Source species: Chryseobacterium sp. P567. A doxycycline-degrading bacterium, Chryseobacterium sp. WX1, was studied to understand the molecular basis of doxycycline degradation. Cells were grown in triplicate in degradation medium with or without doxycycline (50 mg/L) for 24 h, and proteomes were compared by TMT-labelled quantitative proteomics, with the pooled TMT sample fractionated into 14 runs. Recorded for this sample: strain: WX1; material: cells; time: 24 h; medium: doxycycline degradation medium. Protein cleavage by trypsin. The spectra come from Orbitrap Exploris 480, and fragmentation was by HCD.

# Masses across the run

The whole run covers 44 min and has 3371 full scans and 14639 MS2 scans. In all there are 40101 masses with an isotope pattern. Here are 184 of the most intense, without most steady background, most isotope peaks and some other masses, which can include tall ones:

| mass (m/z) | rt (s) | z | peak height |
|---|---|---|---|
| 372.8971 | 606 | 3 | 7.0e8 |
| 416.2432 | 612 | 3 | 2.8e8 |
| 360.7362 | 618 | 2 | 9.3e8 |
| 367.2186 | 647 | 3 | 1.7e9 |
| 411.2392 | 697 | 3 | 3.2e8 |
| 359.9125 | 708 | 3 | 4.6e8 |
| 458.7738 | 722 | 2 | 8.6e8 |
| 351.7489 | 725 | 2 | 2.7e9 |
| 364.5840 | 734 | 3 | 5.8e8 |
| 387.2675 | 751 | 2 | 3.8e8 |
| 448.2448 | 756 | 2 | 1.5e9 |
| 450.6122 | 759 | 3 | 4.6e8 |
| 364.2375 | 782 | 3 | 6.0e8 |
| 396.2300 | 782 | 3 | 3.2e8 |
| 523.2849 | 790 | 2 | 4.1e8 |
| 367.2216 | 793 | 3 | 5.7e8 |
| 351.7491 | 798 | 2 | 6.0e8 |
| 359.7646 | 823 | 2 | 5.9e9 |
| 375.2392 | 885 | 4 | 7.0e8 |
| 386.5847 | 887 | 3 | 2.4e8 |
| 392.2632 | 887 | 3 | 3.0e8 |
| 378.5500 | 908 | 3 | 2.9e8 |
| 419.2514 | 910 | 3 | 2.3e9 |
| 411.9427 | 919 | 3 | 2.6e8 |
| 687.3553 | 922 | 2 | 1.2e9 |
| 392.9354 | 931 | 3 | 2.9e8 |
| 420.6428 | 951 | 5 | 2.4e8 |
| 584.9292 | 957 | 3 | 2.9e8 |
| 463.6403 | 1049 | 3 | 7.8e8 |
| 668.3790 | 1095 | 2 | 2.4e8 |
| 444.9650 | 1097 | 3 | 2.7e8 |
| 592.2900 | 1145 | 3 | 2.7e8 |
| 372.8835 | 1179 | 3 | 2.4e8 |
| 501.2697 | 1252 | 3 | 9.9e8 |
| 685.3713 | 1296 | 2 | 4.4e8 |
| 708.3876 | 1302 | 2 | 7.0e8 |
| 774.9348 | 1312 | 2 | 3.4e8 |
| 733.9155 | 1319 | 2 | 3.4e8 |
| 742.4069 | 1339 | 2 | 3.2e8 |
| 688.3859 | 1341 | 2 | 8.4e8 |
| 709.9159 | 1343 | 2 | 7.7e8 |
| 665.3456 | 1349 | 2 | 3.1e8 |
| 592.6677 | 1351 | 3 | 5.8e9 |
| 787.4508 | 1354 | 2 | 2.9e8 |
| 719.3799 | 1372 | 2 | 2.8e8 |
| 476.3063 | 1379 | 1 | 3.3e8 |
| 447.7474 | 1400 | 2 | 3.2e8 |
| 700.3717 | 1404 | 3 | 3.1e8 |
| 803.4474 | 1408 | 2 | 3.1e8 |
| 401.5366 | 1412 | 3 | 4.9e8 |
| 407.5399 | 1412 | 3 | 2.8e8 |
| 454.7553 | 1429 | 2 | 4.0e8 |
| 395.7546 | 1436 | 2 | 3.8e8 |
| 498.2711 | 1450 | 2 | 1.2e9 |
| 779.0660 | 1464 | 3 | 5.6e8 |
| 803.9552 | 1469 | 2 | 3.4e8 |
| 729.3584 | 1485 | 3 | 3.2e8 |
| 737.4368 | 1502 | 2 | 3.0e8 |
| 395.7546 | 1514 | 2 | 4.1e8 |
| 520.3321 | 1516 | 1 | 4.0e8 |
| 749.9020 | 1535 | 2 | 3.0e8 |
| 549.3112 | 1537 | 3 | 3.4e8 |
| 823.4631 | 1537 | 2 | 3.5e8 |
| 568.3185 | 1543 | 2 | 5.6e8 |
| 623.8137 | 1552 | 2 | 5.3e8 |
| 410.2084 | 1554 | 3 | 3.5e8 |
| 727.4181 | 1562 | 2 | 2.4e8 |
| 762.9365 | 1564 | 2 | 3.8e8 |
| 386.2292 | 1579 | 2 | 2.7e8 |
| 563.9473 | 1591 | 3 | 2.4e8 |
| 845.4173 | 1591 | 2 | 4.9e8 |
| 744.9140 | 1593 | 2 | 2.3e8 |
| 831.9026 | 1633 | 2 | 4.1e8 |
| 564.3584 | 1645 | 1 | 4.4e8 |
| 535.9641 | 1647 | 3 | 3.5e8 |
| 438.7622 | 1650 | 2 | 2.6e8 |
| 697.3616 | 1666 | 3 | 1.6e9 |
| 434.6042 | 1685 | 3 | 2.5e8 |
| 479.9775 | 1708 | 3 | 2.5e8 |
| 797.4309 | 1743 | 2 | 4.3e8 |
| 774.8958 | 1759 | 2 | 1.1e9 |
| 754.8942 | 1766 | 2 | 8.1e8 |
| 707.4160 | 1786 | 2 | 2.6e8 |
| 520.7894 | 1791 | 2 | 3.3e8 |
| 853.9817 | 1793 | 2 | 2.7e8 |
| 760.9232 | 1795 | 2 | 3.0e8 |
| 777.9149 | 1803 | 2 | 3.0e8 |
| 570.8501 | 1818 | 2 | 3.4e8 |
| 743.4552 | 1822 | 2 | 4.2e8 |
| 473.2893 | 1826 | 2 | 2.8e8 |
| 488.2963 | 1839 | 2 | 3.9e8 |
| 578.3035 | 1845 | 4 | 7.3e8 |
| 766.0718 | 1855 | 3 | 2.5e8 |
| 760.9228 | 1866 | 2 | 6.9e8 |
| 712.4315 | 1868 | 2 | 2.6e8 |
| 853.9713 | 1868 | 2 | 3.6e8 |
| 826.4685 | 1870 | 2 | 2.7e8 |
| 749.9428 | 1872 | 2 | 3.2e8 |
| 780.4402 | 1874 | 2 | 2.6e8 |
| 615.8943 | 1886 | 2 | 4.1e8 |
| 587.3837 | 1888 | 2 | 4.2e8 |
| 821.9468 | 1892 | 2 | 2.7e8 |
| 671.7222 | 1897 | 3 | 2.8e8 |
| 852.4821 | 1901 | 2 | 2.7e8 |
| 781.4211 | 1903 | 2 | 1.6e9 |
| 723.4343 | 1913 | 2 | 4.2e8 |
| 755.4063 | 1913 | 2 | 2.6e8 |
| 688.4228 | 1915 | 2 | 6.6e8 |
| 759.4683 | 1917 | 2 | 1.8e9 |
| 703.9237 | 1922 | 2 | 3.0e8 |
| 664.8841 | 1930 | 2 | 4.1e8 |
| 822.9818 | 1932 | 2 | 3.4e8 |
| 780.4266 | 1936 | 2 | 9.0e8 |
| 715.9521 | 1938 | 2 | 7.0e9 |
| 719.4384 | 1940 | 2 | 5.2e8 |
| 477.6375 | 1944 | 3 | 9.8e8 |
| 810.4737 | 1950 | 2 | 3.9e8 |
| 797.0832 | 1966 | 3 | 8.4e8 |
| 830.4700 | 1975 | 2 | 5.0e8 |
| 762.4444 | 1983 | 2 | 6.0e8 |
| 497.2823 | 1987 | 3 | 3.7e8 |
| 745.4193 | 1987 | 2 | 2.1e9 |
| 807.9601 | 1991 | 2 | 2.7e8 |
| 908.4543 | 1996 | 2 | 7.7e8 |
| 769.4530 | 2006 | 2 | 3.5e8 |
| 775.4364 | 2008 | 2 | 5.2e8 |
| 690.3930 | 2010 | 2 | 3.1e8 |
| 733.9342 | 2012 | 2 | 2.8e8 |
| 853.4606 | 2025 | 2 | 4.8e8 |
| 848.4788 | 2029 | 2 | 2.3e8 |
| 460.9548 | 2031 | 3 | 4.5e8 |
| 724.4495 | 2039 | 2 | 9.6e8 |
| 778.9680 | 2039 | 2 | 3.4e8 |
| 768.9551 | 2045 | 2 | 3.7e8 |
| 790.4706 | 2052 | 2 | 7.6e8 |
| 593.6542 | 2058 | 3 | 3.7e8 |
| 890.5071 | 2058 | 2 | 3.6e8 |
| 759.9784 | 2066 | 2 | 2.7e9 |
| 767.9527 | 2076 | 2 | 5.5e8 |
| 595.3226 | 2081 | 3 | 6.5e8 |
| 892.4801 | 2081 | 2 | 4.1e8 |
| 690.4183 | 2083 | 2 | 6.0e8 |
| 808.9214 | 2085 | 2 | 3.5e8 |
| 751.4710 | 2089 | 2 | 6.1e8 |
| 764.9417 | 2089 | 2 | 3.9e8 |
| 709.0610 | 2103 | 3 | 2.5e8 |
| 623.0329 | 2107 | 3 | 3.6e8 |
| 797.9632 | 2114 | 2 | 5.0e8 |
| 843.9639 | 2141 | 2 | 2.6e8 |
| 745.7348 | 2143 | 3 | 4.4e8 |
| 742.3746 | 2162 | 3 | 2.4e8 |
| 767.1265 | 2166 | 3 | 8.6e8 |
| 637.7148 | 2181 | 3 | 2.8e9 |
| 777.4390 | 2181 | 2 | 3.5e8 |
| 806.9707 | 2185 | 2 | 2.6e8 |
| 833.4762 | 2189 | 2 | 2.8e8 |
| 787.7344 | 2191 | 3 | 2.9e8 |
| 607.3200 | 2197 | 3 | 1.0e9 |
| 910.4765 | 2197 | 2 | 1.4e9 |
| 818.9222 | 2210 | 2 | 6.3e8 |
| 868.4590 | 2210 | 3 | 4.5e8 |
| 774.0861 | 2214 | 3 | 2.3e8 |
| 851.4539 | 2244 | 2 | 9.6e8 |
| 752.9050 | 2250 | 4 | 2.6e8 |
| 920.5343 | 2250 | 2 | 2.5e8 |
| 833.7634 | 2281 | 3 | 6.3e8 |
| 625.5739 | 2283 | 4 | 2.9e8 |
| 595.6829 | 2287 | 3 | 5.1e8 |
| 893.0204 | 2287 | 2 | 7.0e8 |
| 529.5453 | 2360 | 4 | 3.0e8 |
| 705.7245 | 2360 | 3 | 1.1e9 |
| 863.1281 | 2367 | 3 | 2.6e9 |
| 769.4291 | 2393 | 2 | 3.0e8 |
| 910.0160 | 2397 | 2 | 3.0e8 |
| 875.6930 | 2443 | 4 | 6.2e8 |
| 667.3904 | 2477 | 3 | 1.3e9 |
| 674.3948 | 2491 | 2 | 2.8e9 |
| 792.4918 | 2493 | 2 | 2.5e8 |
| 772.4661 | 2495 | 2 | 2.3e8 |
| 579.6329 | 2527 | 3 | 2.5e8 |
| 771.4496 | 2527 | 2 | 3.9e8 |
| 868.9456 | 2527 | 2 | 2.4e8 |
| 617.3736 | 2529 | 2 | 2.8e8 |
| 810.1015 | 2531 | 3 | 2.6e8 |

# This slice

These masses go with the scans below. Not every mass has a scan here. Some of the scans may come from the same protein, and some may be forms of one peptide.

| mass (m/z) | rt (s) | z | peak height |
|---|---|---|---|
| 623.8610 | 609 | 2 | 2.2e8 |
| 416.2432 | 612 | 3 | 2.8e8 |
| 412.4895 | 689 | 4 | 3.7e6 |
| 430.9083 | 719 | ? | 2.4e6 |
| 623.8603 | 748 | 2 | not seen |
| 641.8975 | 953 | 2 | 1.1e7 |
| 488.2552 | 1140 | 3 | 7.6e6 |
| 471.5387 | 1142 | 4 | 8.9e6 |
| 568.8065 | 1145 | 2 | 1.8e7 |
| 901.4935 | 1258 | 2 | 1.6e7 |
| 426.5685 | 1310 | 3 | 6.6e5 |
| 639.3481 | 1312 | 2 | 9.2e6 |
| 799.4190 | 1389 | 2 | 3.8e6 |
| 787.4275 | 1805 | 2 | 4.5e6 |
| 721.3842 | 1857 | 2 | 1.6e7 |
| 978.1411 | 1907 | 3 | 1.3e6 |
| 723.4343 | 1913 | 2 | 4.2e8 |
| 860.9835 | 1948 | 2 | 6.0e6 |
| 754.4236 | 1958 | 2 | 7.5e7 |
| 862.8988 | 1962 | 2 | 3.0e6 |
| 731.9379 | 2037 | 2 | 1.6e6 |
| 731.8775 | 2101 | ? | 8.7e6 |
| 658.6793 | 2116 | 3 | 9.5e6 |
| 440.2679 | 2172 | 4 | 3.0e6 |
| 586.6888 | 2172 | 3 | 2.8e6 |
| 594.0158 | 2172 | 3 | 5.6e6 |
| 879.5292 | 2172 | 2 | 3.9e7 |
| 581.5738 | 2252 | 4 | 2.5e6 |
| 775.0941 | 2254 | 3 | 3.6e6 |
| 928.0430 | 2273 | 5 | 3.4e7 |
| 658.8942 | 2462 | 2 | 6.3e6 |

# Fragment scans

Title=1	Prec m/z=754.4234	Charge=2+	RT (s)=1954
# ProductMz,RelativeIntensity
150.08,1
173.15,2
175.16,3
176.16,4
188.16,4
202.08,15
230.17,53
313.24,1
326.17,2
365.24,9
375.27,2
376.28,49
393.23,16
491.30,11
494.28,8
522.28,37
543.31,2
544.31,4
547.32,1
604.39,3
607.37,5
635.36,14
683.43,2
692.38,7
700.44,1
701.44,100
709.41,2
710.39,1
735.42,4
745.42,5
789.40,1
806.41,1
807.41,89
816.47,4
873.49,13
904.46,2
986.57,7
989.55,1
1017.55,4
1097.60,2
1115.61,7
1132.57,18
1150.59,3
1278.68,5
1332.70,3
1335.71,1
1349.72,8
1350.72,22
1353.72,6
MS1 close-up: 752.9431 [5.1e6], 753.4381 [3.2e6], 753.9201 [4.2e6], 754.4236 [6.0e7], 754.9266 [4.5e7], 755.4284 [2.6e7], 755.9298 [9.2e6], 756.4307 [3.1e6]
Annotated peaks: 376.28 y1 +K[TMT6plex]; 491.30 y2 +N[Deamidated]; 604.39 y3 +L; 701.44 y4 +P; 816.47 y5 +D; 873.49 y6 +G; 986.57 y7 +I; 1115.61 y8 +E; 393.23 b1 +[TMT6plex]-Y; 522.28 b2 +E; 635.36 b3 +I; 692.38 b4 +G; 807.41 b5 +D; 904.46 b6 +P; 1017.55 b7 +L; 1132.57 b8 +N[Deamidated]; 683.43 y4-H2O; 1097.60 y8-H2O; 789.40 b5-H2O; 365.24 a1; 494.28 a2; 607.37 a3; 989.55 a7; 745.42 parent-H2O²⁺; 326.17 int DPL; 230.17 whole tag
Proposed peptide: [TMT6plex]-YEIGDPLN[Deamidated]K[TMT6plex] (confident, 99%)

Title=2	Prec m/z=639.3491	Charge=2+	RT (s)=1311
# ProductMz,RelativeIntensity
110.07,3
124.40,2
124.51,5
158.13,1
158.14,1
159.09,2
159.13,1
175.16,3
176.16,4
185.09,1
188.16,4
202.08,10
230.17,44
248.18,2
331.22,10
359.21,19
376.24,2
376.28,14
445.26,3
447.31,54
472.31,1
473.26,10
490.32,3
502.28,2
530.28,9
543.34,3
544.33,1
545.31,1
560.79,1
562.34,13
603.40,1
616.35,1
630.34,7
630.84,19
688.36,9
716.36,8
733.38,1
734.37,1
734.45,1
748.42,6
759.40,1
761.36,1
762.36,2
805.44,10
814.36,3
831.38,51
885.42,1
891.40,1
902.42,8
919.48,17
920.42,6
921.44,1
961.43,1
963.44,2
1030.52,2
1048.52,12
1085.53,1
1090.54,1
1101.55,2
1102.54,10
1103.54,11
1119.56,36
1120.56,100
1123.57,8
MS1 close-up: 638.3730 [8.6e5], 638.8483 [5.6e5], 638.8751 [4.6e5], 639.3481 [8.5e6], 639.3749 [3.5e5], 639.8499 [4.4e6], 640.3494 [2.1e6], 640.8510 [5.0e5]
Annotated peaks: 376.28 y1 +K[TMT6plex]; 447.31 y2 +A; 562.34 y3 +D; 748.42 y4 +W; 805.44 y5 +G; 919.48 y6 +N; 359.21 b1 +[TMT6plex]-E; 473.26 b2 +N; 530.28 b3 +G; 716.36 b4 +W; 831.38 b5 +D; 902.42 b6 +A; 544.33 y3-H2O; 545.31 y3-NH3; 814.36 b5-NH3; 331.22 a1; 445.26 a2; 502.28 a3; 688.36 a4; 630.34 parent-H2O²⁺; 630.84 parent-NH3²⁺; 159.09 imm(W); 230.17 whole tag
Proposed peptide: [TMT6plex]-ENGWDAK[TMT6plex] (confident, 99%)

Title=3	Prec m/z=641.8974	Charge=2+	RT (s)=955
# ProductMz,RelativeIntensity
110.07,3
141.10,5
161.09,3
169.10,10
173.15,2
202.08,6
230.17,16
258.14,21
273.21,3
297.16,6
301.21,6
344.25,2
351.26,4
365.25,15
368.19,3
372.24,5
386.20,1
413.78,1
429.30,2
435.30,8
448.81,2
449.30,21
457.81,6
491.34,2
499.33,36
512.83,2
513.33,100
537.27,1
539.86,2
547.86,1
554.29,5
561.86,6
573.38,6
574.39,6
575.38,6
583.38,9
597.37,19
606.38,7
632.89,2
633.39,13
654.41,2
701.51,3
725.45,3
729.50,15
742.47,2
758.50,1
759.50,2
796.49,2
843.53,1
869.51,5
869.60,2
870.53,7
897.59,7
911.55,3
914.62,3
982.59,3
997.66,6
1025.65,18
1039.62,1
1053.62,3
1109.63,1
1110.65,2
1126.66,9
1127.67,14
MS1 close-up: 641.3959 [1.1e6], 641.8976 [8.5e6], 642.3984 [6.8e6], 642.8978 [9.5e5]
Annotated peaks: 161.09 y2 +AA; 258.14 y3 +P; 386.20 y4 +Q; 554.29 y6 +PA; 911.55 y7 +K[TMT6plex]; 982.59 y8 +A; 301.21 b1 +[TMT6plex]-A; 372.24 b2 +A; 729.50 b3 +K[TMT6plex]; 413.78 b4²⁺ +P; 897.59 b5 +A; 449.30 b5²⁺; 1025.65 b6 +Q; 513.33 b6²⁺; 561.86 b7²⁺ +P; 597.37 b8²⁺ +A; 368.19 y4-H2O; 537.27 y6-NH3; 273.21 a1; 344.25 a2; 701.51 a3; 997.66 a6; 632.89 parent-H2O²⁺; 633.39 parent-NH3²⁺; 141.10 int PA-CO; 169.10 int PA; 297.16 int PAQ; 429.30 int AK[TMT6plex]; 654.41 int K[TMT6plex]PAQ; 230.17 whole tag
Proposed peptide: [TMT6plex]-AAK[TMT6plex]PAQPAA (confident, 99%)

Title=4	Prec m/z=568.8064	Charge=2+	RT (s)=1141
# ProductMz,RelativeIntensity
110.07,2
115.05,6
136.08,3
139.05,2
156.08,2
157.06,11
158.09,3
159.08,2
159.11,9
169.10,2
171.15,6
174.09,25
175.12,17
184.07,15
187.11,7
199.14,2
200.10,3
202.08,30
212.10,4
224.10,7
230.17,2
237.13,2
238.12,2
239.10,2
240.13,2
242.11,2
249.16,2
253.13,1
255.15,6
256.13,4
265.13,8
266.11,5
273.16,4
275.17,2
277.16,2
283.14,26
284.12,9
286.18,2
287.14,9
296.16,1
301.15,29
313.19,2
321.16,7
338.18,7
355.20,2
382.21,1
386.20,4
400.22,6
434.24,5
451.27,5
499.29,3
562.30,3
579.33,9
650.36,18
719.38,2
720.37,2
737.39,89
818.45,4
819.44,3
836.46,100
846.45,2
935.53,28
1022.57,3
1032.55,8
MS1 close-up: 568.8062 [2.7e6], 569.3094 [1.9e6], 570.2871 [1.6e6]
Annotated peaks: 175.12 y1 +R; 338.18 y2 +Y; 451.27 y3 +L; 579.33 y4 +Q; 650.36 y5 +A; 737.39 y6 +S; 836.46 y7 +V; 935.53 y8 +V; 1022.57 y9 +S; 202.08 b2 +NS; 301.15 b3 +V; 400.22 b4 +V; 158.09 y1-NH3; 321.16 y2-NH3; 434.24 y3-NH3; 562.30 y4-NH3; 719.38 y6-H2O; 720.37 y6-NH3; 818.45 y7-H2O; 819.44 y7-NH3; 184.07 b2-H2O; 283.14 b3-H2O; 284.12 b3-NH3; 382.21 b4-H2O; 174.09 a2; 273.16 a3; 159.08 int SA; 159.11 int SV-CO; 169.10 int SV-H2O; 171.15 int VV-CO; 187.11 int SV; 199.14 int VV; 200.10 int AQ; 249.16 int LY-CO; 277.16 int LY; 286.18 int SVV; 287.14 int SAQ; 313.19 int AQL; 386.20 int VSAQ; 136.08 imm(Y)
Proposed peptide: NSVVSAQLYR (confident, 99%)

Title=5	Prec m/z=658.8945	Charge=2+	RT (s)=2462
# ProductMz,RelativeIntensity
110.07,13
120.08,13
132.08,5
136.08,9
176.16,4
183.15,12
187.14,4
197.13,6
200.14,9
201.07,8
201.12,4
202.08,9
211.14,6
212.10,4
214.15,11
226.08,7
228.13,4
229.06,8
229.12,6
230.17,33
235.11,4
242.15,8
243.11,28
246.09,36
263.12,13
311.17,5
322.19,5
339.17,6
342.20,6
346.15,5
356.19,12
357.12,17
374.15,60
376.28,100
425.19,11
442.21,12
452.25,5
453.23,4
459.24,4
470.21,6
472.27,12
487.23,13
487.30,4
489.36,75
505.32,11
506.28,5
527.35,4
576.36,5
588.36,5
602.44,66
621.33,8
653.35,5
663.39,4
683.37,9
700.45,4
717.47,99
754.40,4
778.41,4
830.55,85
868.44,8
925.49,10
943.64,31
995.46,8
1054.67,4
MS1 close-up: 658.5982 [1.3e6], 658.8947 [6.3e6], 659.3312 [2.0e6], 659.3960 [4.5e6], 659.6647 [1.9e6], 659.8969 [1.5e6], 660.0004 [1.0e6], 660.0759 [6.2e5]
Annotated peaks: 376.28 y1 +K[TMT6plex]; 489.36 y2 +L; 602.44 y3 +L; 717.47 y4 +D; 830.55 y5 +L; 943.64 y6 +L; 246.09 b2 +MN; 374.15 b3 +Q; 487.23 b4 +L; 1054.67 y7-NH3; 527.35 y7-H2O²⁺; 229.06 b2-NH3; 357.12 b3-NH3; 470.21 b4-NH3; 346.15 a3; 459.24 a4; 201.12 int LD-CO; 214.15 int QL-CO; 229.12 int LD; 242.15 int QL; 243.11 int NQ; 342.20 int LLD; 356.19 int NQL; 230.17 whole tag
Proposed peptide: MNQLLDLLK[TMT6plex] (confident, 99%)

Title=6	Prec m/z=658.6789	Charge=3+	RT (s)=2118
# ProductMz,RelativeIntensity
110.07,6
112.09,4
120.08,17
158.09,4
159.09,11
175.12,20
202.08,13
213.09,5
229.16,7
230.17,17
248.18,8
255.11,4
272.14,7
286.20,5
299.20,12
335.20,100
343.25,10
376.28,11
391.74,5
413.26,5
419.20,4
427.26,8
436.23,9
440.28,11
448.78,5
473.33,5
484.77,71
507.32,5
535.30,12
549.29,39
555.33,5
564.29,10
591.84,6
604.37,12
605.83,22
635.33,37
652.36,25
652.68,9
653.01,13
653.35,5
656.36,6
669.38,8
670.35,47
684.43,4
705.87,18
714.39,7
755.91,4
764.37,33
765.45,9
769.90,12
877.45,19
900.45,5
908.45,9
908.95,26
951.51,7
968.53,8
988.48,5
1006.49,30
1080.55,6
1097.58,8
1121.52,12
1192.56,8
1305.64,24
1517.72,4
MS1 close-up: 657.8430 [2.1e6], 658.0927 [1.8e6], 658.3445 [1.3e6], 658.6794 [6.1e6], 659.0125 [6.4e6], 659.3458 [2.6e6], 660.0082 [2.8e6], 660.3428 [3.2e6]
Annotated peaks: 175.12 y1 +R; 436.23 y3 +FN; 564.29 y4 +Q; 635.33 y5 +A; 764.37 y6 +E; 877.45 y7 +L; 1006.49 y8 +E; 1121.52 y9 +D; 1192.56 y10 +A; 1305.64 y11 +L; 1517.72 y13 +PD; 229.16 b2²⁺ +[TMT6plex]-AR; 669.38 b4 +PD; 335.20 b4²⁺; 391.74 b5²⁺ +L; 427.26 b6²⁺ +A; 968.53 b7 +D; 484.77 b7²⁺; 1097.58 b8 +E; 549.29 b8²⁺; 605.83 b9²⁺ +L; 670.35 b10²⁺ +E; 705.87 b11²⁺ +A; 769.90 b12²⁺ +Q; 158.09 y1-NH3; 272.14 y2-NH3; 419.20 y3-NH3; 988.48 y8-H2O; 440.28 b2-NH3; 652.36 b4-NH3; 765.45 b5-NH3; 951.51 b7-NH3; 1080.55 b8-NH3; 652.68 parent-H2O³⁺; 653.01 parent-NH3³⁺; 213.09 int PD; 112.09 imm(R-NH3); 120.08 imm(F); 230.17 whole tag
Proposed peptide: [TMT6plex]-ARPDLADELEAQFNR (confident, 99%)

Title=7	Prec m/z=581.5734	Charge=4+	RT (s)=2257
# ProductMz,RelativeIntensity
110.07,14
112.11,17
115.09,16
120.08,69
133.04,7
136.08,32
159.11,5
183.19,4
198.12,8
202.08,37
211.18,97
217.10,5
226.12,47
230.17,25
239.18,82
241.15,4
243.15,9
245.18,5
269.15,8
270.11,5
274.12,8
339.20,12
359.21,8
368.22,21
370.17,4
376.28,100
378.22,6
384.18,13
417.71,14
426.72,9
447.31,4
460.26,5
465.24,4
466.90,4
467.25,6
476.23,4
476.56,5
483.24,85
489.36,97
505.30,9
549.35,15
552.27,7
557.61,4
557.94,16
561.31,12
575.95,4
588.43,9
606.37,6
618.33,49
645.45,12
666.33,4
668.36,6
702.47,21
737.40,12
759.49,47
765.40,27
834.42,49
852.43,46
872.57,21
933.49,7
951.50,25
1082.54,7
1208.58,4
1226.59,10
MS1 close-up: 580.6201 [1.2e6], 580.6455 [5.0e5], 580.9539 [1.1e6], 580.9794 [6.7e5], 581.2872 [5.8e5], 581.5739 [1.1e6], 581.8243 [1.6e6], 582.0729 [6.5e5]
Annotated peaks: 376.28 y1 +K[TMT6plex]; 489.36 y2 +I; 245.18 y2²⁺; 588.43 y3 +V; 645.45 y4 +G; 702.47 y5 +G; 759.49 y6 +G; 872.57 y7 +L; 549.35 y9²⁺ +PQ; 359.21 b1 +[TMT6plex]-E; 460.26 b2 +T; 561.31 b3 +T; 618.33 b4 +G; 765.40 b5 +F; 852.43 b6 +S; 951.50 b7 +V; 1082.54 b8 +M; 1226.59 b10 +GS; 834.42 b6-H2O; 933.49 b7-H2O; 1208.58 b10-H2O; 737.40 a5; 198.12 int PQ-CO; 226.12 int PQ; 339.20 int PQL; 370.17 int GSPQ; 120.08 imm(F); 230.17 whole tag
Proposed peptide: [TMT6plex]-ETTGFSVMGSPQLGGGVIK[TMT6plex] (confident, 99%)

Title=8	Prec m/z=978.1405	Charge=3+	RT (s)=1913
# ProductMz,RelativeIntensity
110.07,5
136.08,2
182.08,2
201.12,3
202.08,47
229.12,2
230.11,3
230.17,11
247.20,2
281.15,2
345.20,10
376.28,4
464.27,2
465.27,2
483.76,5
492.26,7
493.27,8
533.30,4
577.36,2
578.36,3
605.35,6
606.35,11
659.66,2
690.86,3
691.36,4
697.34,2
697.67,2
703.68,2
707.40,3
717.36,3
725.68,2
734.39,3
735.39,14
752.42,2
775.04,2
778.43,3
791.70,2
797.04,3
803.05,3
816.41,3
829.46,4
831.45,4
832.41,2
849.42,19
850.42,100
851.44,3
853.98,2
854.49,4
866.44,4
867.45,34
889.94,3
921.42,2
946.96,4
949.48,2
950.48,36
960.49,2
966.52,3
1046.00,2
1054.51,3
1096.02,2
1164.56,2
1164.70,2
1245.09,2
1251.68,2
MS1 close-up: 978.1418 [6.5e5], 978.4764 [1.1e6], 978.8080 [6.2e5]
Annotated peaks: 182.08 y1 +Y; 281.15 y2 +V; 829.46 b5; 966.52 b6 +H; 483.76 b6²⁺; 533.30 b7²⁺ +V; 1251.68 b8 +W; 690.86 b9²⁺ +E; 816.41 b11²⁺ +HN; 889.94 b12²⁺ +F; 946.96 b13²⁺ +N; 1054.51 b15²⁺ +TN; 921.42 y8-H2O; 1046.00 b15-NH3²⁺; 1096.02 b16-H2O²⁺; 110.07 imm(H); 136.08 imm(Y); 230.17 whole tag; 691.36 b9²⁺+i
Proposed peptide: [TMT6plex]-QQITEHVWEHNFNTNTNTVEVY (fairly confident, 90%)

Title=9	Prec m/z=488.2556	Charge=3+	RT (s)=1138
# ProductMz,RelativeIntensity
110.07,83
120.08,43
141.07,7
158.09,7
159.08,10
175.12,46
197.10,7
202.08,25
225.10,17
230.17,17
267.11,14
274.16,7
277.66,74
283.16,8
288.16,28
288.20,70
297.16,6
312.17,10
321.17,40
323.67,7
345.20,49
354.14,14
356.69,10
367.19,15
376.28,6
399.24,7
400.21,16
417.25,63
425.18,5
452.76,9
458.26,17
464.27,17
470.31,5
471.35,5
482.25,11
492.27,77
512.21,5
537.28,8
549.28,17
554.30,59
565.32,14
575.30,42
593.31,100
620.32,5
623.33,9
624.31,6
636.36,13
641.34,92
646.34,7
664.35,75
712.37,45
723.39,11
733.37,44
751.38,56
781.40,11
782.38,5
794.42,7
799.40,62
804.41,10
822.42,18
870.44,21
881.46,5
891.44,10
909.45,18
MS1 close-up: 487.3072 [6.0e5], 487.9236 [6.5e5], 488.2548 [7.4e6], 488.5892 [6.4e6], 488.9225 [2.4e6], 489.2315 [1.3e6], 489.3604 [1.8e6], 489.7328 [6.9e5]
Annotated peaks: 175.12 y1 +R; 288.20 y2 +I; 417.25 y3 +E; 554.30 y4 +H; 277.66 y4²⁺; 641.34 y5 +S; 321.17 y5²⁺; 712.37 y6 +A; 356.69 y6²⁺; 799.40 y7 +S; 400.21 y7²⁺; 870.44 y8 +A; 345.20 b1 +[TMT6plex]-D; 492.27 b2 +F; 593.31 b3 +T; 664.35 b4 +A; 751.38 b5 +S; 822.42 b6 +A; 909.45 b7 +S; 158.09 y1-NH3; 399.24 y3-H2O; 537.28 y4-NH3; 623.33 y5-H2O; 624.31 y5-NH3; 312.17 y5-H2O²⁺; 781.40 y7-H2O; 782.38 y7-NH3; 575.30 b3-H2O; 646.34 b4-H2O; 733.37 b5-H2O; 804.41 b6-H2O; 891.44 b7-H2O; 464.27 a2; 565.32 a3; 636.36 a4; 723.39 a5; 794.42 a6; 881.46 a7; 482.25 parent-H2O³⁺; 141.07 int AS-H2O; 159.08 int AS; 197.10 int SH-CO; 225.10 int SH; 267.11 int HE; 354.14 int SHE; 425.18 int ASHE; 110.07 imm(H); 120.08 imm(F); 230.17 whole tag
Proposed peptide: [TMT6plex]-DFTASASHEIR (confident, 99%)

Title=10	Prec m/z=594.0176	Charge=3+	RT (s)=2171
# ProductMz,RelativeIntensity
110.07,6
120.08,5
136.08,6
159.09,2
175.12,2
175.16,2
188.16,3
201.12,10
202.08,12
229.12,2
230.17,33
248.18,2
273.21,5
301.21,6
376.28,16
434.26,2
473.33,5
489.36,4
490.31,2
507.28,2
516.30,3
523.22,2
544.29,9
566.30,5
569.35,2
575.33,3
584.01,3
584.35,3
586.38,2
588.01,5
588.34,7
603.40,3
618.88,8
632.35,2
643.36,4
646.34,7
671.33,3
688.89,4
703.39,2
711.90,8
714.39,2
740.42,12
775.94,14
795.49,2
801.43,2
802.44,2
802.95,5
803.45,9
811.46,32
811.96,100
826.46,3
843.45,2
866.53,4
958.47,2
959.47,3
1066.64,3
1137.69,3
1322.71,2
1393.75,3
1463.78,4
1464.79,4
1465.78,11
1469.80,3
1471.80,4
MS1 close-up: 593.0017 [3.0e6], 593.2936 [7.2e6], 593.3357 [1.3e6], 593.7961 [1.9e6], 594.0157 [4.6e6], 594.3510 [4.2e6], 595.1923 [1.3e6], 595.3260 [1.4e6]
Annotated peaks: nothing assigned
Proposed peptide: unassigned

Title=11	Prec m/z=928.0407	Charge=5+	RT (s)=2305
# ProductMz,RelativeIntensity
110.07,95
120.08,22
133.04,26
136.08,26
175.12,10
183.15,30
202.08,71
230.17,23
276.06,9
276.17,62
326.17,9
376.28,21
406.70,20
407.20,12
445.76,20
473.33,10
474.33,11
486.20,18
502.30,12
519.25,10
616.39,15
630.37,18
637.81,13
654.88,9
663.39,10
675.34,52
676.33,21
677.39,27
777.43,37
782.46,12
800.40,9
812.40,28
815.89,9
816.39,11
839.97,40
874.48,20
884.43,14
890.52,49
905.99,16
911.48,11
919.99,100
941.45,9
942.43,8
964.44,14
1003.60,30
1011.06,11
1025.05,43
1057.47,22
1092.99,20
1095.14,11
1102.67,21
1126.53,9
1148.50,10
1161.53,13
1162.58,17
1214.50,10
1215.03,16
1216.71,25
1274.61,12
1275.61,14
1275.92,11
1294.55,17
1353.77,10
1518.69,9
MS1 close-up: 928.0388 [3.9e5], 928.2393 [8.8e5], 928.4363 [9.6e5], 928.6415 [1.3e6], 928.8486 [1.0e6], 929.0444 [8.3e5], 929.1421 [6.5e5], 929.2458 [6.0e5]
Annotated peaks: 175.12 y1 +R; 276.17 y2 +T; 519.25 y4 +EN; 675.34 y6 +GV; 812.40 y7 +H; 406.70 y7²⁺; 941.45 y8 +E; 1161.53 y10 +GY; 1274.61 y11 +L; 637.81 y11²⁺; 815.89 y14²⁺ +LQD; 884.43 y15²⁺ +H; 964.44 y16²⁺ +C[Carbamidomethyl]; 1057.47 y18²⁺ +GE; 1092.99 y19²⁺ +A; 1294.55 y22²⁺ +C[Carbamidomethyl]DQ; 1095.14 y28³⁺; 630.37 b4; 777.43 b5 +F; 890.52 b6 +L; 1003.60 b7 +L; 1102.67 b8 +V; 1216.71 b9 +N; 1353.77 b10 +H; 677.39 b10²⁺; 782.46 b12²⁺ +PL; 839.97 b13²⁺ +D; 919.99 b14²⁺ +C[Carbamidomethyl]; 1025.05 b16²⁺ +PI; 1162.58 b18²⁺ +C[Carbamidomethyl]D; 1275.61 b31³⁺; 1148.50 y20-NH3²⁺; 911.48 b14-NH3²⁺; 473.33 a3; 276.06 int DC[Carbamidomethyl]; 326.17 int PLD; 486.20 int PLDC[Carbamidomethyl]; 110.07 imm(H); 120.08 imm(F); 133.04 imm(C(cam)); 136.08 imm(Y); 230.17 whole tag; 816.39 y14²⁺+i
Proposed peptide: [TMT6plex]-AVTEFLLVNHPLDC[Carbamidomethyl]PIC[Carbamidomethyl]DQAGEC[Carbamidomethyl]HLQDLGYEHGVENTR (confident, 99%)

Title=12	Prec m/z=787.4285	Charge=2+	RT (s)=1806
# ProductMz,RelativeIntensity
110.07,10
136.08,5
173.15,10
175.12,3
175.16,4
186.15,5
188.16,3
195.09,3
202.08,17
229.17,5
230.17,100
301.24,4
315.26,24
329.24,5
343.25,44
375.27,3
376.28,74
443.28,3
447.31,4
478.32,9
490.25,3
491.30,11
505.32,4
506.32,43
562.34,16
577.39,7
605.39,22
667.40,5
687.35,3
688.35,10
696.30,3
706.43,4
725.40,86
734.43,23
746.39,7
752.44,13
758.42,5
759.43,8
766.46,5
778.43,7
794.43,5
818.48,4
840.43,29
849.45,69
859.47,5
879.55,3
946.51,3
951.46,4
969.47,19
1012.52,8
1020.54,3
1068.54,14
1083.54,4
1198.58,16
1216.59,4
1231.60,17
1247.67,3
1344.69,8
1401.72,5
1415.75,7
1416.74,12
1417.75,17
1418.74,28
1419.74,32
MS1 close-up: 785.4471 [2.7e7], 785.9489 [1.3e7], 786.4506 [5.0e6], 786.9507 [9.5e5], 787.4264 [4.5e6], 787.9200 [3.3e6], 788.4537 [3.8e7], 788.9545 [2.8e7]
Annotated peaks: 376.28 y1 +K[TMT6plex]; 491.30 y2 +D; 562.34 y3 +A; 725.40 y4 +Y; 840.43 y5 +N[Deamidated]; 969.47 y6 +E; 1068.54 y7 +V; 1231.60 y8 +Y; 343.25 b1 +[TMT6plex]-L; 506.32 b2 +Y; 605.39 b3 +V; 734.43 b4 +E; 849.45 b5 +N[Deamidated]; 1012.52 b6 +Y; 1198.58 b8 +AD; 951.46 y6-H2O; 315.26 a1; 478.32 a2; 577.39 a3; 706.43 a4; 778.43 parent-H2O²⁺; 136.08 imm(Y); 230.17 whole tag
Proposed peptide: [TMT6plex]-LYVEN[Deamidated]YADK[TMT6plex] (confident, 99%)

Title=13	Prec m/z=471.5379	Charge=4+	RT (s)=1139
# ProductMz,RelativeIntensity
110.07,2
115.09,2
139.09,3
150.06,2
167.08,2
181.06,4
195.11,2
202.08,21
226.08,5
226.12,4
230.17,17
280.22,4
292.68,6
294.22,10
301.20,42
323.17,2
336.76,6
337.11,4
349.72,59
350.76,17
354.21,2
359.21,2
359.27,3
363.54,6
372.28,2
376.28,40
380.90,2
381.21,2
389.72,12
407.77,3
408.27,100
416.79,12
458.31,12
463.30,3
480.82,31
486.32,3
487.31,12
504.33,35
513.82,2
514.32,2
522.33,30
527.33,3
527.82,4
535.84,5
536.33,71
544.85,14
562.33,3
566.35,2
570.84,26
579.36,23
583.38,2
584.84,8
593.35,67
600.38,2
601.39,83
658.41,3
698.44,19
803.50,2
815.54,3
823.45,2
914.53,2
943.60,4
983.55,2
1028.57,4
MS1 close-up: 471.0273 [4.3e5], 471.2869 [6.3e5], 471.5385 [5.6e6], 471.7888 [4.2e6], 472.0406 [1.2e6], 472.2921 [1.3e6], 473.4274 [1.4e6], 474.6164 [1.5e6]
Annotated peaks: 376.28 y1 +K[TMT6plex]; 504.33 y2 +Q; 601.39 y3 +P; 301.20 y3²⁺; 698.44 y4 +P; 349.72 y4²⁺; 294.22 b1²⁺ +[TMT6plex]-K[TMT6plex]; 350.76 b2²⁺ +L; 815.54 b3 +D; 408.27 b3²⁺; 943.60 b4 +Q; 536.33 b5²⁺ +Q; 593.35 b6²⁺ +N; 486.32 y2-H2O; 487.31 y2-NH3; 583.38 y3-H2O; 292.68 y3-NH3²⁺; 463.30 b4-H2O²⁺; 527.33 b5-H2O²⁺; 527.82 b5-NH3²⁺; 584.84 b6-NH3²⁺; 195.11 int PP; 226.12 int PQ; 323.17 int PPQ; 230.17 whole tag
Proposed peptide: [TMT6plex]-K[TMT6plex]LDQQNPPQK[TMT6plex] (confident, 99%)

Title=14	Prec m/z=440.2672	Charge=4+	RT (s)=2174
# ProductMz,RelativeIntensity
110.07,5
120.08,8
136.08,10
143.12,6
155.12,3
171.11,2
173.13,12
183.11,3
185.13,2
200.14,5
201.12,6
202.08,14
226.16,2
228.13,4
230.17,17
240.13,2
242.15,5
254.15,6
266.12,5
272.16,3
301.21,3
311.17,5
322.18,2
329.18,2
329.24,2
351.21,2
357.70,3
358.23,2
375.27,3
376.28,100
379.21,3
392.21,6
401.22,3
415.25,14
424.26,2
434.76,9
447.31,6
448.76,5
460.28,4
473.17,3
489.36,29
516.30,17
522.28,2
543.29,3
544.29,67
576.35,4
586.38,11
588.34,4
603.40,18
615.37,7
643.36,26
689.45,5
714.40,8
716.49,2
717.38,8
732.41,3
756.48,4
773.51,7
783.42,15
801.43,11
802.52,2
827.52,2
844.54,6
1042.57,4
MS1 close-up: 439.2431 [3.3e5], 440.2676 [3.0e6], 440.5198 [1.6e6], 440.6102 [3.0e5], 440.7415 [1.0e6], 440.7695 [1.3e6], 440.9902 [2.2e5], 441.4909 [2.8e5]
Annotated peaks: 376.28 y1 +K[TMT6plex]; 489.36 y2 +I; 603.40 y3 +N; 716.49 y4 +L; 773.51 y5 +G; 844.54 y6 +A; 301.21 b1 +[TMT6plex]-A; 358.23 b2 +G; 415.25 b3 +G; 544.29 b4 +E; 643.36 b5 +V; 714.40 b6 +A; 801.43 b7 +S; 1042.57 b10 +IAG; 586.38 y3-NH3; 756.48 y5-NH3; 827.52 y6-NH3; 783.42 b7-H2O; 516.30 a4; 615.37 a5; 143.12 int VA-CO; 171.11 int VA; 173.13 int SI-CO; 183.11 int SI-H2O; 185.13 int IA; 200.14 int LN-CO; 201.12 int SI; 228.13 int LN; 242.15 int IAG; 254.15 int ASI-H2O; 272.16 int ASI; 329.18 int SIAG; 230.17 whole tag
Proposed peptide: [TMT6plex]-AGGEVASIAGLNIK[TMT6plex] (confident, 99%)

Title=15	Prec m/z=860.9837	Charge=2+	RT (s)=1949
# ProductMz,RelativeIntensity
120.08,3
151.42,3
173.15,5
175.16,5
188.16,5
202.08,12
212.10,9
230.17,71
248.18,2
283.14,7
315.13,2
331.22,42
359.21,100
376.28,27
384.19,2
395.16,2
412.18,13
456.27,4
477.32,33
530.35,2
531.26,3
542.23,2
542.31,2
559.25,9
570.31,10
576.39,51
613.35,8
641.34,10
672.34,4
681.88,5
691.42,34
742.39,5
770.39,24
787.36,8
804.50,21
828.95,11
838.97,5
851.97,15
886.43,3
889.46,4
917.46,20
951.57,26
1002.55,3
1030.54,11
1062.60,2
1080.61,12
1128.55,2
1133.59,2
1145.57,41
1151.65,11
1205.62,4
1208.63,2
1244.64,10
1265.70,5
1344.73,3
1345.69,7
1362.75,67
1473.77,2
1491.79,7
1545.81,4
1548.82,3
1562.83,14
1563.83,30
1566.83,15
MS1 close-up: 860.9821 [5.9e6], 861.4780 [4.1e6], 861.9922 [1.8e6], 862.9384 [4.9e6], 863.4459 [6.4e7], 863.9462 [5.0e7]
Annotated peaks: 376.28 y1 +K[TMT6plex]; 477.32 y2 +T; 576.39 y3 +V; 691.42 y4 +D; 804.50 y5 +I; 951.57 y6 +F; 1080.61 y7 +E; 1151.65 y8 +A; 1265.70 y9 +N; 1362.75 y10 +P; 681.88 y10²⁺; 359.21 b1 +[TMT6plex]-E; 456.27 b2 +P; 570.31 b3 +N; 641.34 b4 +A; 770.39 b5 +E; 917.46 b6 +F; 1030.54 b7 +I; 1145.57 b8 +D; 1244.64 b9 +V; 1345.69 b10 +T; 1062.60 y7-H2O; 1344.73 y10-H2O; 1128.55 b8-NH3; 331.22 a1; 542.31 a3; 613.35 a4; 742.39 a5; 889.46 a6; 1002.55 a7; 851.97 parent-H2O²⁺; 212.10 int PN; 283.14 int PNA; 315.13 int NAE; 412.18 int PNAE; 559.25 int PNAEF; 672.34 int PNAEFI; 120.08 imm(F); 230.17 whole tag
Proposed peptide: [TMT6plex]-EPNAEFIDVTK[TMT6plex] (confident, 99%)

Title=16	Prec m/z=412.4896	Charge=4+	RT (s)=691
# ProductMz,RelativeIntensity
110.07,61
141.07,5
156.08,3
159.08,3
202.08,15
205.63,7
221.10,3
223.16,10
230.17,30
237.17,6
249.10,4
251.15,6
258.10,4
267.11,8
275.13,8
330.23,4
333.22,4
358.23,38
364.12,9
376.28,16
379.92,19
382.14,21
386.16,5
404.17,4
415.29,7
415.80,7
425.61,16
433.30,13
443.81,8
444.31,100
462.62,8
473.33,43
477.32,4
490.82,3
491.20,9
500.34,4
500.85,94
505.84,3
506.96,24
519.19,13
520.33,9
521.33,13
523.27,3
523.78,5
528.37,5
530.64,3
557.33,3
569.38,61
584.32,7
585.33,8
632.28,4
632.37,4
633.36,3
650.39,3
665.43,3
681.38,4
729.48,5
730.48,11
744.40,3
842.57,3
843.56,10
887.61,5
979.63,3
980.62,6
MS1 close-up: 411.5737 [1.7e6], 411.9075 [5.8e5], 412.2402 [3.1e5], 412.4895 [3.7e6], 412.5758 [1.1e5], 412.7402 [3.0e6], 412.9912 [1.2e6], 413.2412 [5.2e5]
Annotated peaks: 376.28 y1 +K[TMT6plex]; 473.33 y2 +P; 237.17 y2²⁺; 415.80 y3²⁺ +K[TMT6plex]; 887.61 y4 +G; 444.31 y4²⁺; 500.85 y5²⁺ +I; 569.38 y6²⁺ +H; 379.92 y6³⁺; 425.61 y7³⁺ +H; 506.96 y9³⁺ +DE; 530.64 y10³⁺ +A; 223.16 int HI-CO; 249.10 int EH-H2O; 251.15 int HI; 267.11 int EH; 275.13 int HH; 364.12 int DEH-H2O; 382.14 int DEH; 386.16 int EHH-H2O; 404.17 int EHH; 415.29 int GK[TMT6plex]; 519.19 int DEHH; 528.37 int IGK[TMT6plex]; 665.43 int HIGK[TMT6plex]; 110.07 imm(H); 230.17 whole tag
Proposed peptide: GADEHHIGK[TMT6plex]PK[TMT6plex] (confident, 99%)

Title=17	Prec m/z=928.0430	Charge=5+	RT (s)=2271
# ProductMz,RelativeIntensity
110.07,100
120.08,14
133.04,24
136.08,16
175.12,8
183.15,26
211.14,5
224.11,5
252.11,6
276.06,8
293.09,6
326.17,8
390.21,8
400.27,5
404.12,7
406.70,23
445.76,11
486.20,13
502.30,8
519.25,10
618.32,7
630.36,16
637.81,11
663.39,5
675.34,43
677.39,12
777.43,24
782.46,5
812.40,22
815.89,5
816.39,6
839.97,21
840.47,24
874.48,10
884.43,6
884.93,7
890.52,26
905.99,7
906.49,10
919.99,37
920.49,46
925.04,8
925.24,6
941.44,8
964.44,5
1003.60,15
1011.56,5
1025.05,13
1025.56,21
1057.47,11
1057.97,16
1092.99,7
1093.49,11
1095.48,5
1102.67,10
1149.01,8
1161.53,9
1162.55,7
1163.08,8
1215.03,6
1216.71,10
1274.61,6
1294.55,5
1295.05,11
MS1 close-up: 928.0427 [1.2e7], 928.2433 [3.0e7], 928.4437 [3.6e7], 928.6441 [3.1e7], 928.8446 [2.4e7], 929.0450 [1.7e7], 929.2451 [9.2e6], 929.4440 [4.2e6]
The same precursor as scan 11. Shared peaks include that scan's y11, y11²⁺, y14²⁺, y15²⁺, y16²⁺, y18²⁺, y19²⁺ and y22²⁺.
Annotated peaks: 175.12 y1 +R; 390.21 y3 +NT; 519.25 y4 +E; 618.32 y5 +V; 675.34 y6 +G; 812.40 y7 +H; 406.70 y7²⁺; 941.44 y8 +E; 1161.53 y10 +GY; 1274.61 y11 +L; 637.81 y11²⁺; 815.89 y14²⁺ +LQD; 884.43 y15²⁺ +H; 964.44 y16²⁺ +C[Carbamidomethyl]; 1057.47 y18²⁺ +GE; 1092.99 y19²⁺ +A; 1294.55 y22²⁺ +C[Carbamidomethyl]DQ; 400.27 b2 +[TMT6plex]-AV; 630.36 b4 +TE; 777.43 b5 +F; 890.52 b6 +L; 1003.60 b7 +L; 1102.67 b8 +V; 1216.71 b9 +N; 677.39 b10²⁺ +H; 782.46 b12²⁺ +PL; 839.97 b13²⁺ +D; 919.99 b14²⁺ +C[Carbamidomethyl]; 1025.05 b16²⁺ +PI; 183.15 int PL-CO; 211.14 int PL; 224.11 int NH-CO; 252.11 int NH; 276.06 int DC[Carbamidomethyl]; 326.17 int PLD; 404.12 int C[Carbamidomethyl]DQ; 486.20 int PLDC[Carbamidomethyl]; 110.07 imm(H); 120.08 imm(F); 133.04 imm(C(cam)); 136.08 imm(Y); 816.39 y14²⁺+i; 840.47 b13²⁺+i; 884.93 y15²⁺+i; 920.49 b14²⁺+i; 1025.56 b16²⁺+i; 1057.97 y18²⁺+i; 1093.49 y19²⁺+i; 1295.05 y22²⁺+i
Proposed peptide: [TMT6plex]-AVTEFLLVNHPLDC[Carbamidomethyl]PIC[Carbamidomethyl]DQAGEC[Carbamidomethyl]HLQDLGYEHGVENTR (confident, 99%)

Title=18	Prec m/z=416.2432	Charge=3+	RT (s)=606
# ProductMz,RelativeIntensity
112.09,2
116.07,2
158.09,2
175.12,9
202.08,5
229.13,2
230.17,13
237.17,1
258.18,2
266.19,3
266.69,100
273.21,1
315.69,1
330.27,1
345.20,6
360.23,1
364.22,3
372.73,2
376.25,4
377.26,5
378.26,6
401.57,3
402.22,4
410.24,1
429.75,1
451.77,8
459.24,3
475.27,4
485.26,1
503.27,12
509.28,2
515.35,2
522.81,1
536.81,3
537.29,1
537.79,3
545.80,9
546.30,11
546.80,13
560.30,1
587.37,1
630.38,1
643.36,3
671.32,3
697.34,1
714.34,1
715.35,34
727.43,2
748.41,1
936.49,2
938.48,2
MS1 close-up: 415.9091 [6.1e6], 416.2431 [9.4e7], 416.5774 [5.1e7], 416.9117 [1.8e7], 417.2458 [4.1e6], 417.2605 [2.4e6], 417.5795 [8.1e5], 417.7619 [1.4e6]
Annotated peaks: 175.12 y1 +R; 266.69 y2²⁺ +K[TMT6plex]; 372.73 y4²⁺ +PD; 451.77 y6²⁺ +GT; 345.20 b1 +[TMT6plex]-D; 402.22 b2 +G; 503.27 b3 +T; 715.35 b5 +PD; 536.81 b6²⁺ +K[TMT6plex]; 158.09 y1-NH3; 515.35 y2-NH3; 258.18 y2-NH3²⁺; 630.38 y3-NH3; 315.69 y3-NH3²⁺; 727.43 y4-NH3; 364.22 y4-NH3²⁺; 485.26 b3-H2O; 697.34 b5-H2O; 475.27 a3; 410.24 parent-H2O³⁺; 112.09 imm(R-NH3); 230.17 whole tag
Proposed peptide: [TMT6plex]-DGTPDK[TMT6plex]R (fairly confident, 95%)

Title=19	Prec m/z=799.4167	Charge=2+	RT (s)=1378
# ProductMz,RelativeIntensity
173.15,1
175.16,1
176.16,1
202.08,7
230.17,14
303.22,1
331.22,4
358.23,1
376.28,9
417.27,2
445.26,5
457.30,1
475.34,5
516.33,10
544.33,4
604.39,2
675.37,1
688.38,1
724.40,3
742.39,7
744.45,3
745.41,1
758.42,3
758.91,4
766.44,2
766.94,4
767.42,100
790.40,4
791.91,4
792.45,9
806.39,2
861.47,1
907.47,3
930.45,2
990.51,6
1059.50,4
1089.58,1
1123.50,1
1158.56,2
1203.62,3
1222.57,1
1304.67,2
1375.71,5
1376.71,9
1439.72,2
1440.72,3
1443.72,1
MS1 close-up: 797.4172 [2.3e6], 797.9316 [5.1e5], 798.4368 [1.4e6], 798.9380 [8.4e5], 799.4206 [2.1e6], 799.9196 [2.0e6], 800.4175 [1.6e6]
Annotated peaks: 376.28 y1 +K[TMT6plex]; 475.34 y2 +V; 604.39 y3 +E; 792.45 y5 +GM; 907.47 y6 +D; 331.22 b1 +[TMT6plex]-T; 445.26 b2 +N; 544.33 b3 +V; 806.39 b5 +M[Oxidation]D; 1123.50 b8 +GME; 1222.57 b9 +V; 990.51 y7-CH4SO; 1089.58 y8-CH4SO; 1203.62 y9-CH4SO; 742.39 b5-CH4SO; 930.45 b7-CH4SO; 1059.50 b8-CH4SO; 1158.56 b9-CH4SO; 303.22 a1; 417.27 a2; 516.33 a3; 767.42 parent-CH4SO²⁺; 230.17 whole tag
Proposed peptide: [TMT6plex]-TNVM[Oxidation]DGMEVK[TMT6plex] (fairly confident, 95%)

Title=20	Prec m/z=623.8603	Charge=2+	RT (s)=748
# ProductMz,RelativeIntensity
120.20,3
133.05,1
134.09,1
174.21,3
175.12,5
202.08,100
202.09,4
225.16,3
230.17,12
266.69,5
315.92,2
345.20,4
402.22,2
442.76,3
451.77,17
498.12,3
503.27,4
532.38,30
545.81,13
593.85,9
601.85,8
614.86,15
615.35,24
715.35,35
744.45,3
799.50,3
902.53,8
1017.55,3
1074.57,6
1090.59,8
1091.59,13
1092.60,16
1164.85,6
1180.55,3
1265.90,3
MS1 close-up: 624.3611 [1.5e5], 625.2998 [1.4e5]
The same neutral mass as scan 18, at another charge, but 2 min later. Recurring here: that scan's b1, b2, b3, b5, y1 and y6²⁺.
Annotated peaks: 175.12 y1 +R; 532.38 y2 +K[TMT6plex]; 902.53 y6; 451.77 y6²⁺; 345.20 b1 +[TMT6plex]-D; 402.22 b2 +G; 503.27 b3 +T; 715.35 b5 +PD; 442.76 y6-H2O²⁺; 614.86 parent-H2O²⁺; 615.35 parent-NH3²⁺; 230.17 whole tag
Proposed peptide: [TMT6plex]-DGTPDK[TMT6plex]R (fairly confident, 95%)

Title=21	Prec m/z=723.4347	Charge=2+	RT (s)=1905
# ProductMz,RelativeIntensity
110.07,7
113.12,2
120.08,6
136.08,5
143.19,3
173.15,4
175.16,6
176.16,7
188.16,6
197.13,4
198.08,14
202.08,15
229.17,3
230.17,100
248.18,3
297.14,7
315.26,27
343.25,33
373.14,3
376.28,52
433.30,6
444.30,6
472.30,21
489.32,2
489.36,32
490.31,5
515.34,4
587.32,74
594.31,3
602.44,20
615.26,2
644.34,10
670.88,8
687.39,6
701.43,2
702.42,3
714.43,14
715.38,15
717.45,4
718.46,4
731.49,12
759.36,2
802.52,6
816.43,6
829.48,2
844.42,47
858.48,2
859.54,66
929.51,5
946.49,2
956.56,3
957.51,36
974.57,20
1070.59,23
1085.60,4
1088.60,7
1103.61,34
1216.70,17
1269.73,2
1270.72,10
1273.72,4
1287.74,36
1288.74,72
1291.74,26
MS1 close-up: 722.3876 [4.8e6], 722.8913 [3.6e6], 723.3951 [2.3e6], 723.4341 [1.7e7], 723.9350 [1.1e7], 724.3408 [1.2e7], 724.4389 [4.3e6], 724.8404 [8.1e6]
Annotated peaks: 376.28 y1 +K[TMT6plex]; 489.36 y2 +L; 602.44 y3 +I; 731.49 y4 +E; 802.52 y5 +A; 859.54 y6 +G; 974.57 y7 +D; 1103.61 y8 +E; 343.25 b1 +[TMT6plex]-I; 472.30 b2 +E; 587.32 b3 +D; 644.34 b4 +G; 715.38 b5 +A; 844.42 b6 +E; 957.51 b7 +I; 1070.59 b8 +L; 956.56 y7-H2O; 1085.60 y8-H2O; 315.26 a1; 444.30 a2; 687.39 a5; 816.43 a6; 929.51 a7; 714.43 parent-H2O²⁺; 373.14 int EDGA; 230.17 whole tag
Proposed peptide: [TMT6plex]-IEDGAEILK[TMT6plex] (confident, 99%)

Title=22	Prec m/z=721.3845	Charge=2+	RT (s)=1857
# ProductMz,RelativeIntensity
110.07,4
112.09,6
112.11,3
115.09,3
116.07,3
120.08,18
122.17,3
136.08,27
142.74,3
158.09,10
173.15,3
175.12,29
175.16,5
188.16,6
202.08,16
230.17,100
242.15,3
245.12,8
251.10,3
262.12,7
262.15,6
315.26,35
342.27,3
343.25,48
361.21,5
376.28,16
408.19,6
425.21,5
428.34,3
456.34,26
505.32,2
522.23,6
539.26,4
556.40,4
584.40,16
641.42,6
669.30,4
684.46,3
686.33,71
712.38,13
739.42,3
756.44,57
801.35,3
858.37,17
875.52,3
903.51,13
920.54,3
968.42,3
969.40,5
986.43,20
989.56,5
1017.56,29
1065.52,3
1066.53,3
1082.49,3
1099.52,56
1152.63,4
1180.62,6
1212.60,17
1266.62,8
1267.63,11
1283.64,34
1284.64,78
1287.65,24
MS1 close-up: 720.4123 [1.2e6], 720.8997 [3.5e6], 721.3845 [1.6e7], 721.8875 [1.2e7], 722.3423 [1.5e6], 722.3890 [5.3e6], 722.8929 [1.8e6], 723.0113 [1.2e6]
Annotated peaks: 175.12 y1 +R; 262.15 y2 +S; 425.21 y3 +Y; 539.26 y4 +N; 686.33 y5 +F; 801.35 y6 +N[Deamidated]; 858.37 y7 +G; 986.43 y8 +Q; 1099.52 y9 +L; 343.25 b1 +[TMT6plex]-I; 456.34 b2 +L; 584.40 b3 +Q; 641.42 b4 +G; 756.44 b5 +N[Deamidated]; 903.51 b6 +F; 1017.56 b7 +N; 1180.62 b8 +Y; 158.09 y1-NH3; 245.12 y2-NH3; 408.19 y3-NH3; 522.23 y4-NH3; 669.30 y5-NH3; 968.42 y8-H2O; 969.40 y8-NH3; 1082.49 y9-NH3; 739.42 b5-NH3; 315.26 a1; 428.34 a2; 556.40 a3; 875.52 a6; 989.56 a7; 1152.63 a8; 712.38 parent-H2O²⁺; 242.15 int LQ; 251.10 int YS; 262.12 int FN; 112.09 imm(R-NH3); 120.08 imm(F); 136.08 imm(Y); 230.17 whole tag
Proposed peptide: [TMT6plex]-ILQGN[Deamidated]FNYSR (confident, 99%)

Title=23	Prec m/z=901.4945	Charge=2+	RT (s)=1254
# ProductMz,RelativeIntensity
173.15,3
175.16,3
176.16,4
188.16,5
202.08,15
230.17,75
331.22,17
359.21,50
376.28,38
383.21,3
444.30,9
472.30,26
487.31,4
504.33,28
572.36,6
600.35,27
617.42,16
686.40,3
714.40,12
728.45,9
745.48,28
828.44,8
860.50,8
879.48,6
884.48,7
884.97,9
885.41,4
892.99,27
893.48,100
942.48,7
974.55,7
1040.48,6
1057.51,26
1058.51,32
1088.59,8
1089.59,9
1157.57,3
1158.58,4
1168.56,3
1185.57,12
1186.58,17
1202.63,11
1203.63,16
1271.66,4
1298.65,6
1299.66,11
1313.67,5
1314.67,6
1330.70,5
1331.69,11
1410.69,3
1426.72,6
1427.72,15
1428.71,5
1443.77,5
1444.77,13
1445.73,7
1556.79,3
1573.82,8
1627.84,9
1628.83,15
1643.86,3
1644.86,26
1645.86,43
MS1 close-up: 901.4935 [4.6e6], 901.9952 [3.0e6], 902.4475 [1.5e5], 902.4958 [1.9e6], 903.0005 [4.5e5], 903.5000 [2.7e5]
Annotated peaks: 376.28 y1 +K[TMT6plex]; 504.33 y2 +Q; 617.42 y3 +L; 745.48 y4 +Q; 860.50 y5 +D; 974.55 y6 +N; 1088.59 y7 +N; 1202.63 y8 +N; 1330.70 y9 +Q; 1443.77 y10 +L; 359.21 b1 +[TMT6plex]-E; 472.30 b2 +L; 600.35 b3 +Q; 714.40 b4 +N; 828.44 b5 +N; 942.48 b6 +N; 1057.51 b7 +D; 1185.57 b8 +Q; 1298.65 b9 +L; 1426.72 b10 +Q; 487.31 y2-NH3; 728.45 y4-NH3; 1313.67 y9-NH3; 1040.48 b7-NH3; 331.22 a1; 444.30 a2; 572.36 a3; 686.40 a4; 892.99 parent-NH3²⁺; 230.17 whole tag; 1058.51 b7+i; 1089.59 y7+i; 1186.58 b8+i; 1203.63 y8+i; 1314.67 y9-NH3+i
Proposed peptide: [TMT6plex]-ELQNNNDQLQK[TMT6plex] (confident, 99%)

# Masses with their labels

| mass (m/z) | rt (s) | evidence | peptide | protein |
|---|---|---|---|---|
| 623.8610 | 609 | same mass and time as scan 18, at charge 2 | [TMT6plex]-DGTPDK[TMT6plex]R | Uncharacterized protein (A0A411DRC1) |
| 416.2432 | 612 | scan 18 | [TMT6plex]-DGTPDK[TMT6plex]R | Uncharacterized protein (A0A411DRC1) |
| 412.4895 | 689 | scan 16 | GADEHHIGK[TMT6plex]PK[TMT6plex] | paaJ |
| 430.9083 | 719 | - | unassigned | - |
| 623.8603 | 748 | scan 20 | [TMT6plex]-DGTPDK[TMT6plex]R | Uncharacterized protein (A0A411DRC1) |
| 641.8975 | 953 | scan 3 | [TMT6plex]-AAK[TMT6plex]PAQPAA | Uncharacterized protein (A0A411DRC1) |
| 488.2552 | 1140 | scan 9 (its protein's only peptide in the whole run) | [TMT6plex]-DFTASASHEIR | histidine kinase (A0A411DI52) (rests on one peptide) |
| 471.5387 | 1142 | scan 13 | [TMT6plex]-K[TMT6plex]LDQQNPPQK[TMT6plex] | G-D-S-L family lipolytic protein (A0A411DM09) |
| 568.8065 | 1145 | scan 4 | NSVVSAQLYR | S9 family peptidase (A0A411DPV5) |
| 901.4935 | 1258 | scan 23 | [TMT6plex]-ELQNNNDQLQK[TMT6plex] | S9 family peptidase (A0A411DPV5) |
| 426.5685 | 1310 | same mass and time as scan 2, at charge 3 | [TMT6plex]-ENGWDAK[TMT6plex] | paaJ |
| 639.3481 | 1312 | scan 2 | [TMT6plex]-ENGWDAK[TMT6plex] | paaJ |
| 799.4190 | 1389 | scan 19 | [TMT6plex]-TNVM[Oxidation]DGMEVK[TMT6plex] | 2Fe-2S iron-sulfur cluster binding domain-containing protein (A0A411DPI6) |
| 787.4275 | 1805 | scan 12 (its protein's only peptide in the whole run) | [TMT6plex]-LYVEN[Deamidated]YADK[TMT6plex] | Arsenate reductase (Glutaredoxin) (A0A411DIH9) (rests on one peptide) |
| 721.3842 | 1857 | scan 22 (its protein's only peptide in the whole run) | [TMT6plex]-ILQGN[Deamidated]FNYSR | Carboxypeptidase-like regulatory domain-containing protein (A0A411DQE6) (rests on one peptide) |
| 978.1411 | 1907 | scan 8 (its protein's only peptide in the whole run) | [TMT6plex]-QQITEHVWEHNFNTNTNTVEVY | DNA-binding response regulator (A0A1Z3W4V5) (rests on one peptide) |
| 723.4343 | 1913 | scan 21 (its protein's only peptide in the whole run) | [TMT6plex]-IEDGAEILK[TMT6plex] | sufC (rests on one peptide) |
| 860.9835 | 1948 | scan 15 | [TMT6plex]-EPNAEFIDVTK[TMT6plex] | G-D-S-L family lipolytic protein (A0A411DM09) |
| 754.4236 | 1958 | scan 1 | [TMT6plex]-YEIGDPLN[Deamidated]K[TMT6plex] | Aldehyde dehydrogenase family protein (A0AAD0YX26) |
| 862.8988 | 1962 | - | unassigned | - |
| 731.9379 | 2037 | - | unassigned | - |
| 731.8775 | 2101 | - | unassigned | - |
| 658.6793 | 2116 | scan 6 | [TMT6plex]-ARPDLADELEAQFNR | Aldehyde dehydrogenase family protein (A0AAD0YX26) |
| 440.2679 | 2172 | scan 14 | [TMT6plex]-AGGEVASIAGLNIK[TMT6plex] | Aldehyde dehydrogenase family protein (A0AAD0YX26) |
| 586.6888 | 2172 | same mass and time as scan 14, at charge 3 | [TMT6plex]-AGGEVASIAGLNIK[TMT6plex] | Aldehyde dehydrogenase family protein (A0AAD0YX26) |
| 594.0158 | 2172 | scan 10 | unassigned | - |
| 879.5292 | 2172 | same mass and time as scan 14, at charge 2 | [TMT6plex]-AGGEVASIAGLNIK[TMT6plex] | Aldehyde dehydrogenase family protein (A0AAD0YX26) |
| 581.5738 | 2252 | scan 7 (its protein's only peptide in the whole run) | [TMT6plex]-ETTGFSVMGSPQLGGGVIK[TMT6plex] | Uncharacterized protein (A0AAD0YYS2) (rests on one peptide) |
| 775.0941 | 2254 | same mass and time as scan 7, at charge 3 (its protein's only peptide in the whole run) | [TMT6plex]-ETTGFSVMGSPQLGGGVIK[TMT6plex] | Uncharacterized protein (A0AAD0YYS2) (rests on one peptide) |
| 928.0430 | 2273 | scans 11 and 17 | [TMT6plex]-AVTEFLLVNHPLDC[Carbamidomethyl]PIC[Carbamidomethyl]DQAGEC[Carbamidomethyl]HLQDLGYEHGVENTR | 2Fe-2S iron-sulfur cluster binding domain-containing protein (A0A411DPI6) |
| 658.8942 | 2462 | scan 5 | MNQLLDLLK[TMT6plex] | paaJ |

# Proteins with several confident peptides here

- Scans 1, 6 and 14: 3 peptides of Aldehyde dehydrogenase family protein (EG352_12460, A0AAD0YX26, Chryseobacterium indologenes). These scans cover residues 189-202, 268-276 and 284-298 of its 430 residues.
- Scans 2, 5 and 16: 3 peptides of Phenylacetate-CoA oxygenase subunit PaaJ (paaJ, A0A411DSK5, Chryseobacterium indologenes). These scans cover residues 1-9, 65-71 and 104-114 of its 154 residues.
- Scans 3, 18 and 20: 2 peptides of Uncharacterized protein (EU348_17480, A0A411DRC1, Chryseobacterium indologenes). These scans cover residues 56-64 and 69-75 of its 96 residues.
- Scans 4 and 23: 2 peptides of S9 family peptidase (EU348_14890, A0A411DPV5, Chryseobacterium indologenes). These scans cover residues 233-242 and 439-449 of its 709 residues.
- Scans 11, 17 and 19: 2 peptides of 2Fe-2S iron-sulfur cluster binding domain-containing protein (EU348_14180, A0A411DPI6, Chryseobacterium indologenes). These scans cover residues 81-90 and 103-140 of its 332 residues.
- Scans 13 and 15: 2 peptides of G-D-S-L family lipolytic protein (EU348_09470, A0A411DM09, Chryseobacterium indologenes). These scans cover residues 34-43 and 170-180 of its 218 residues.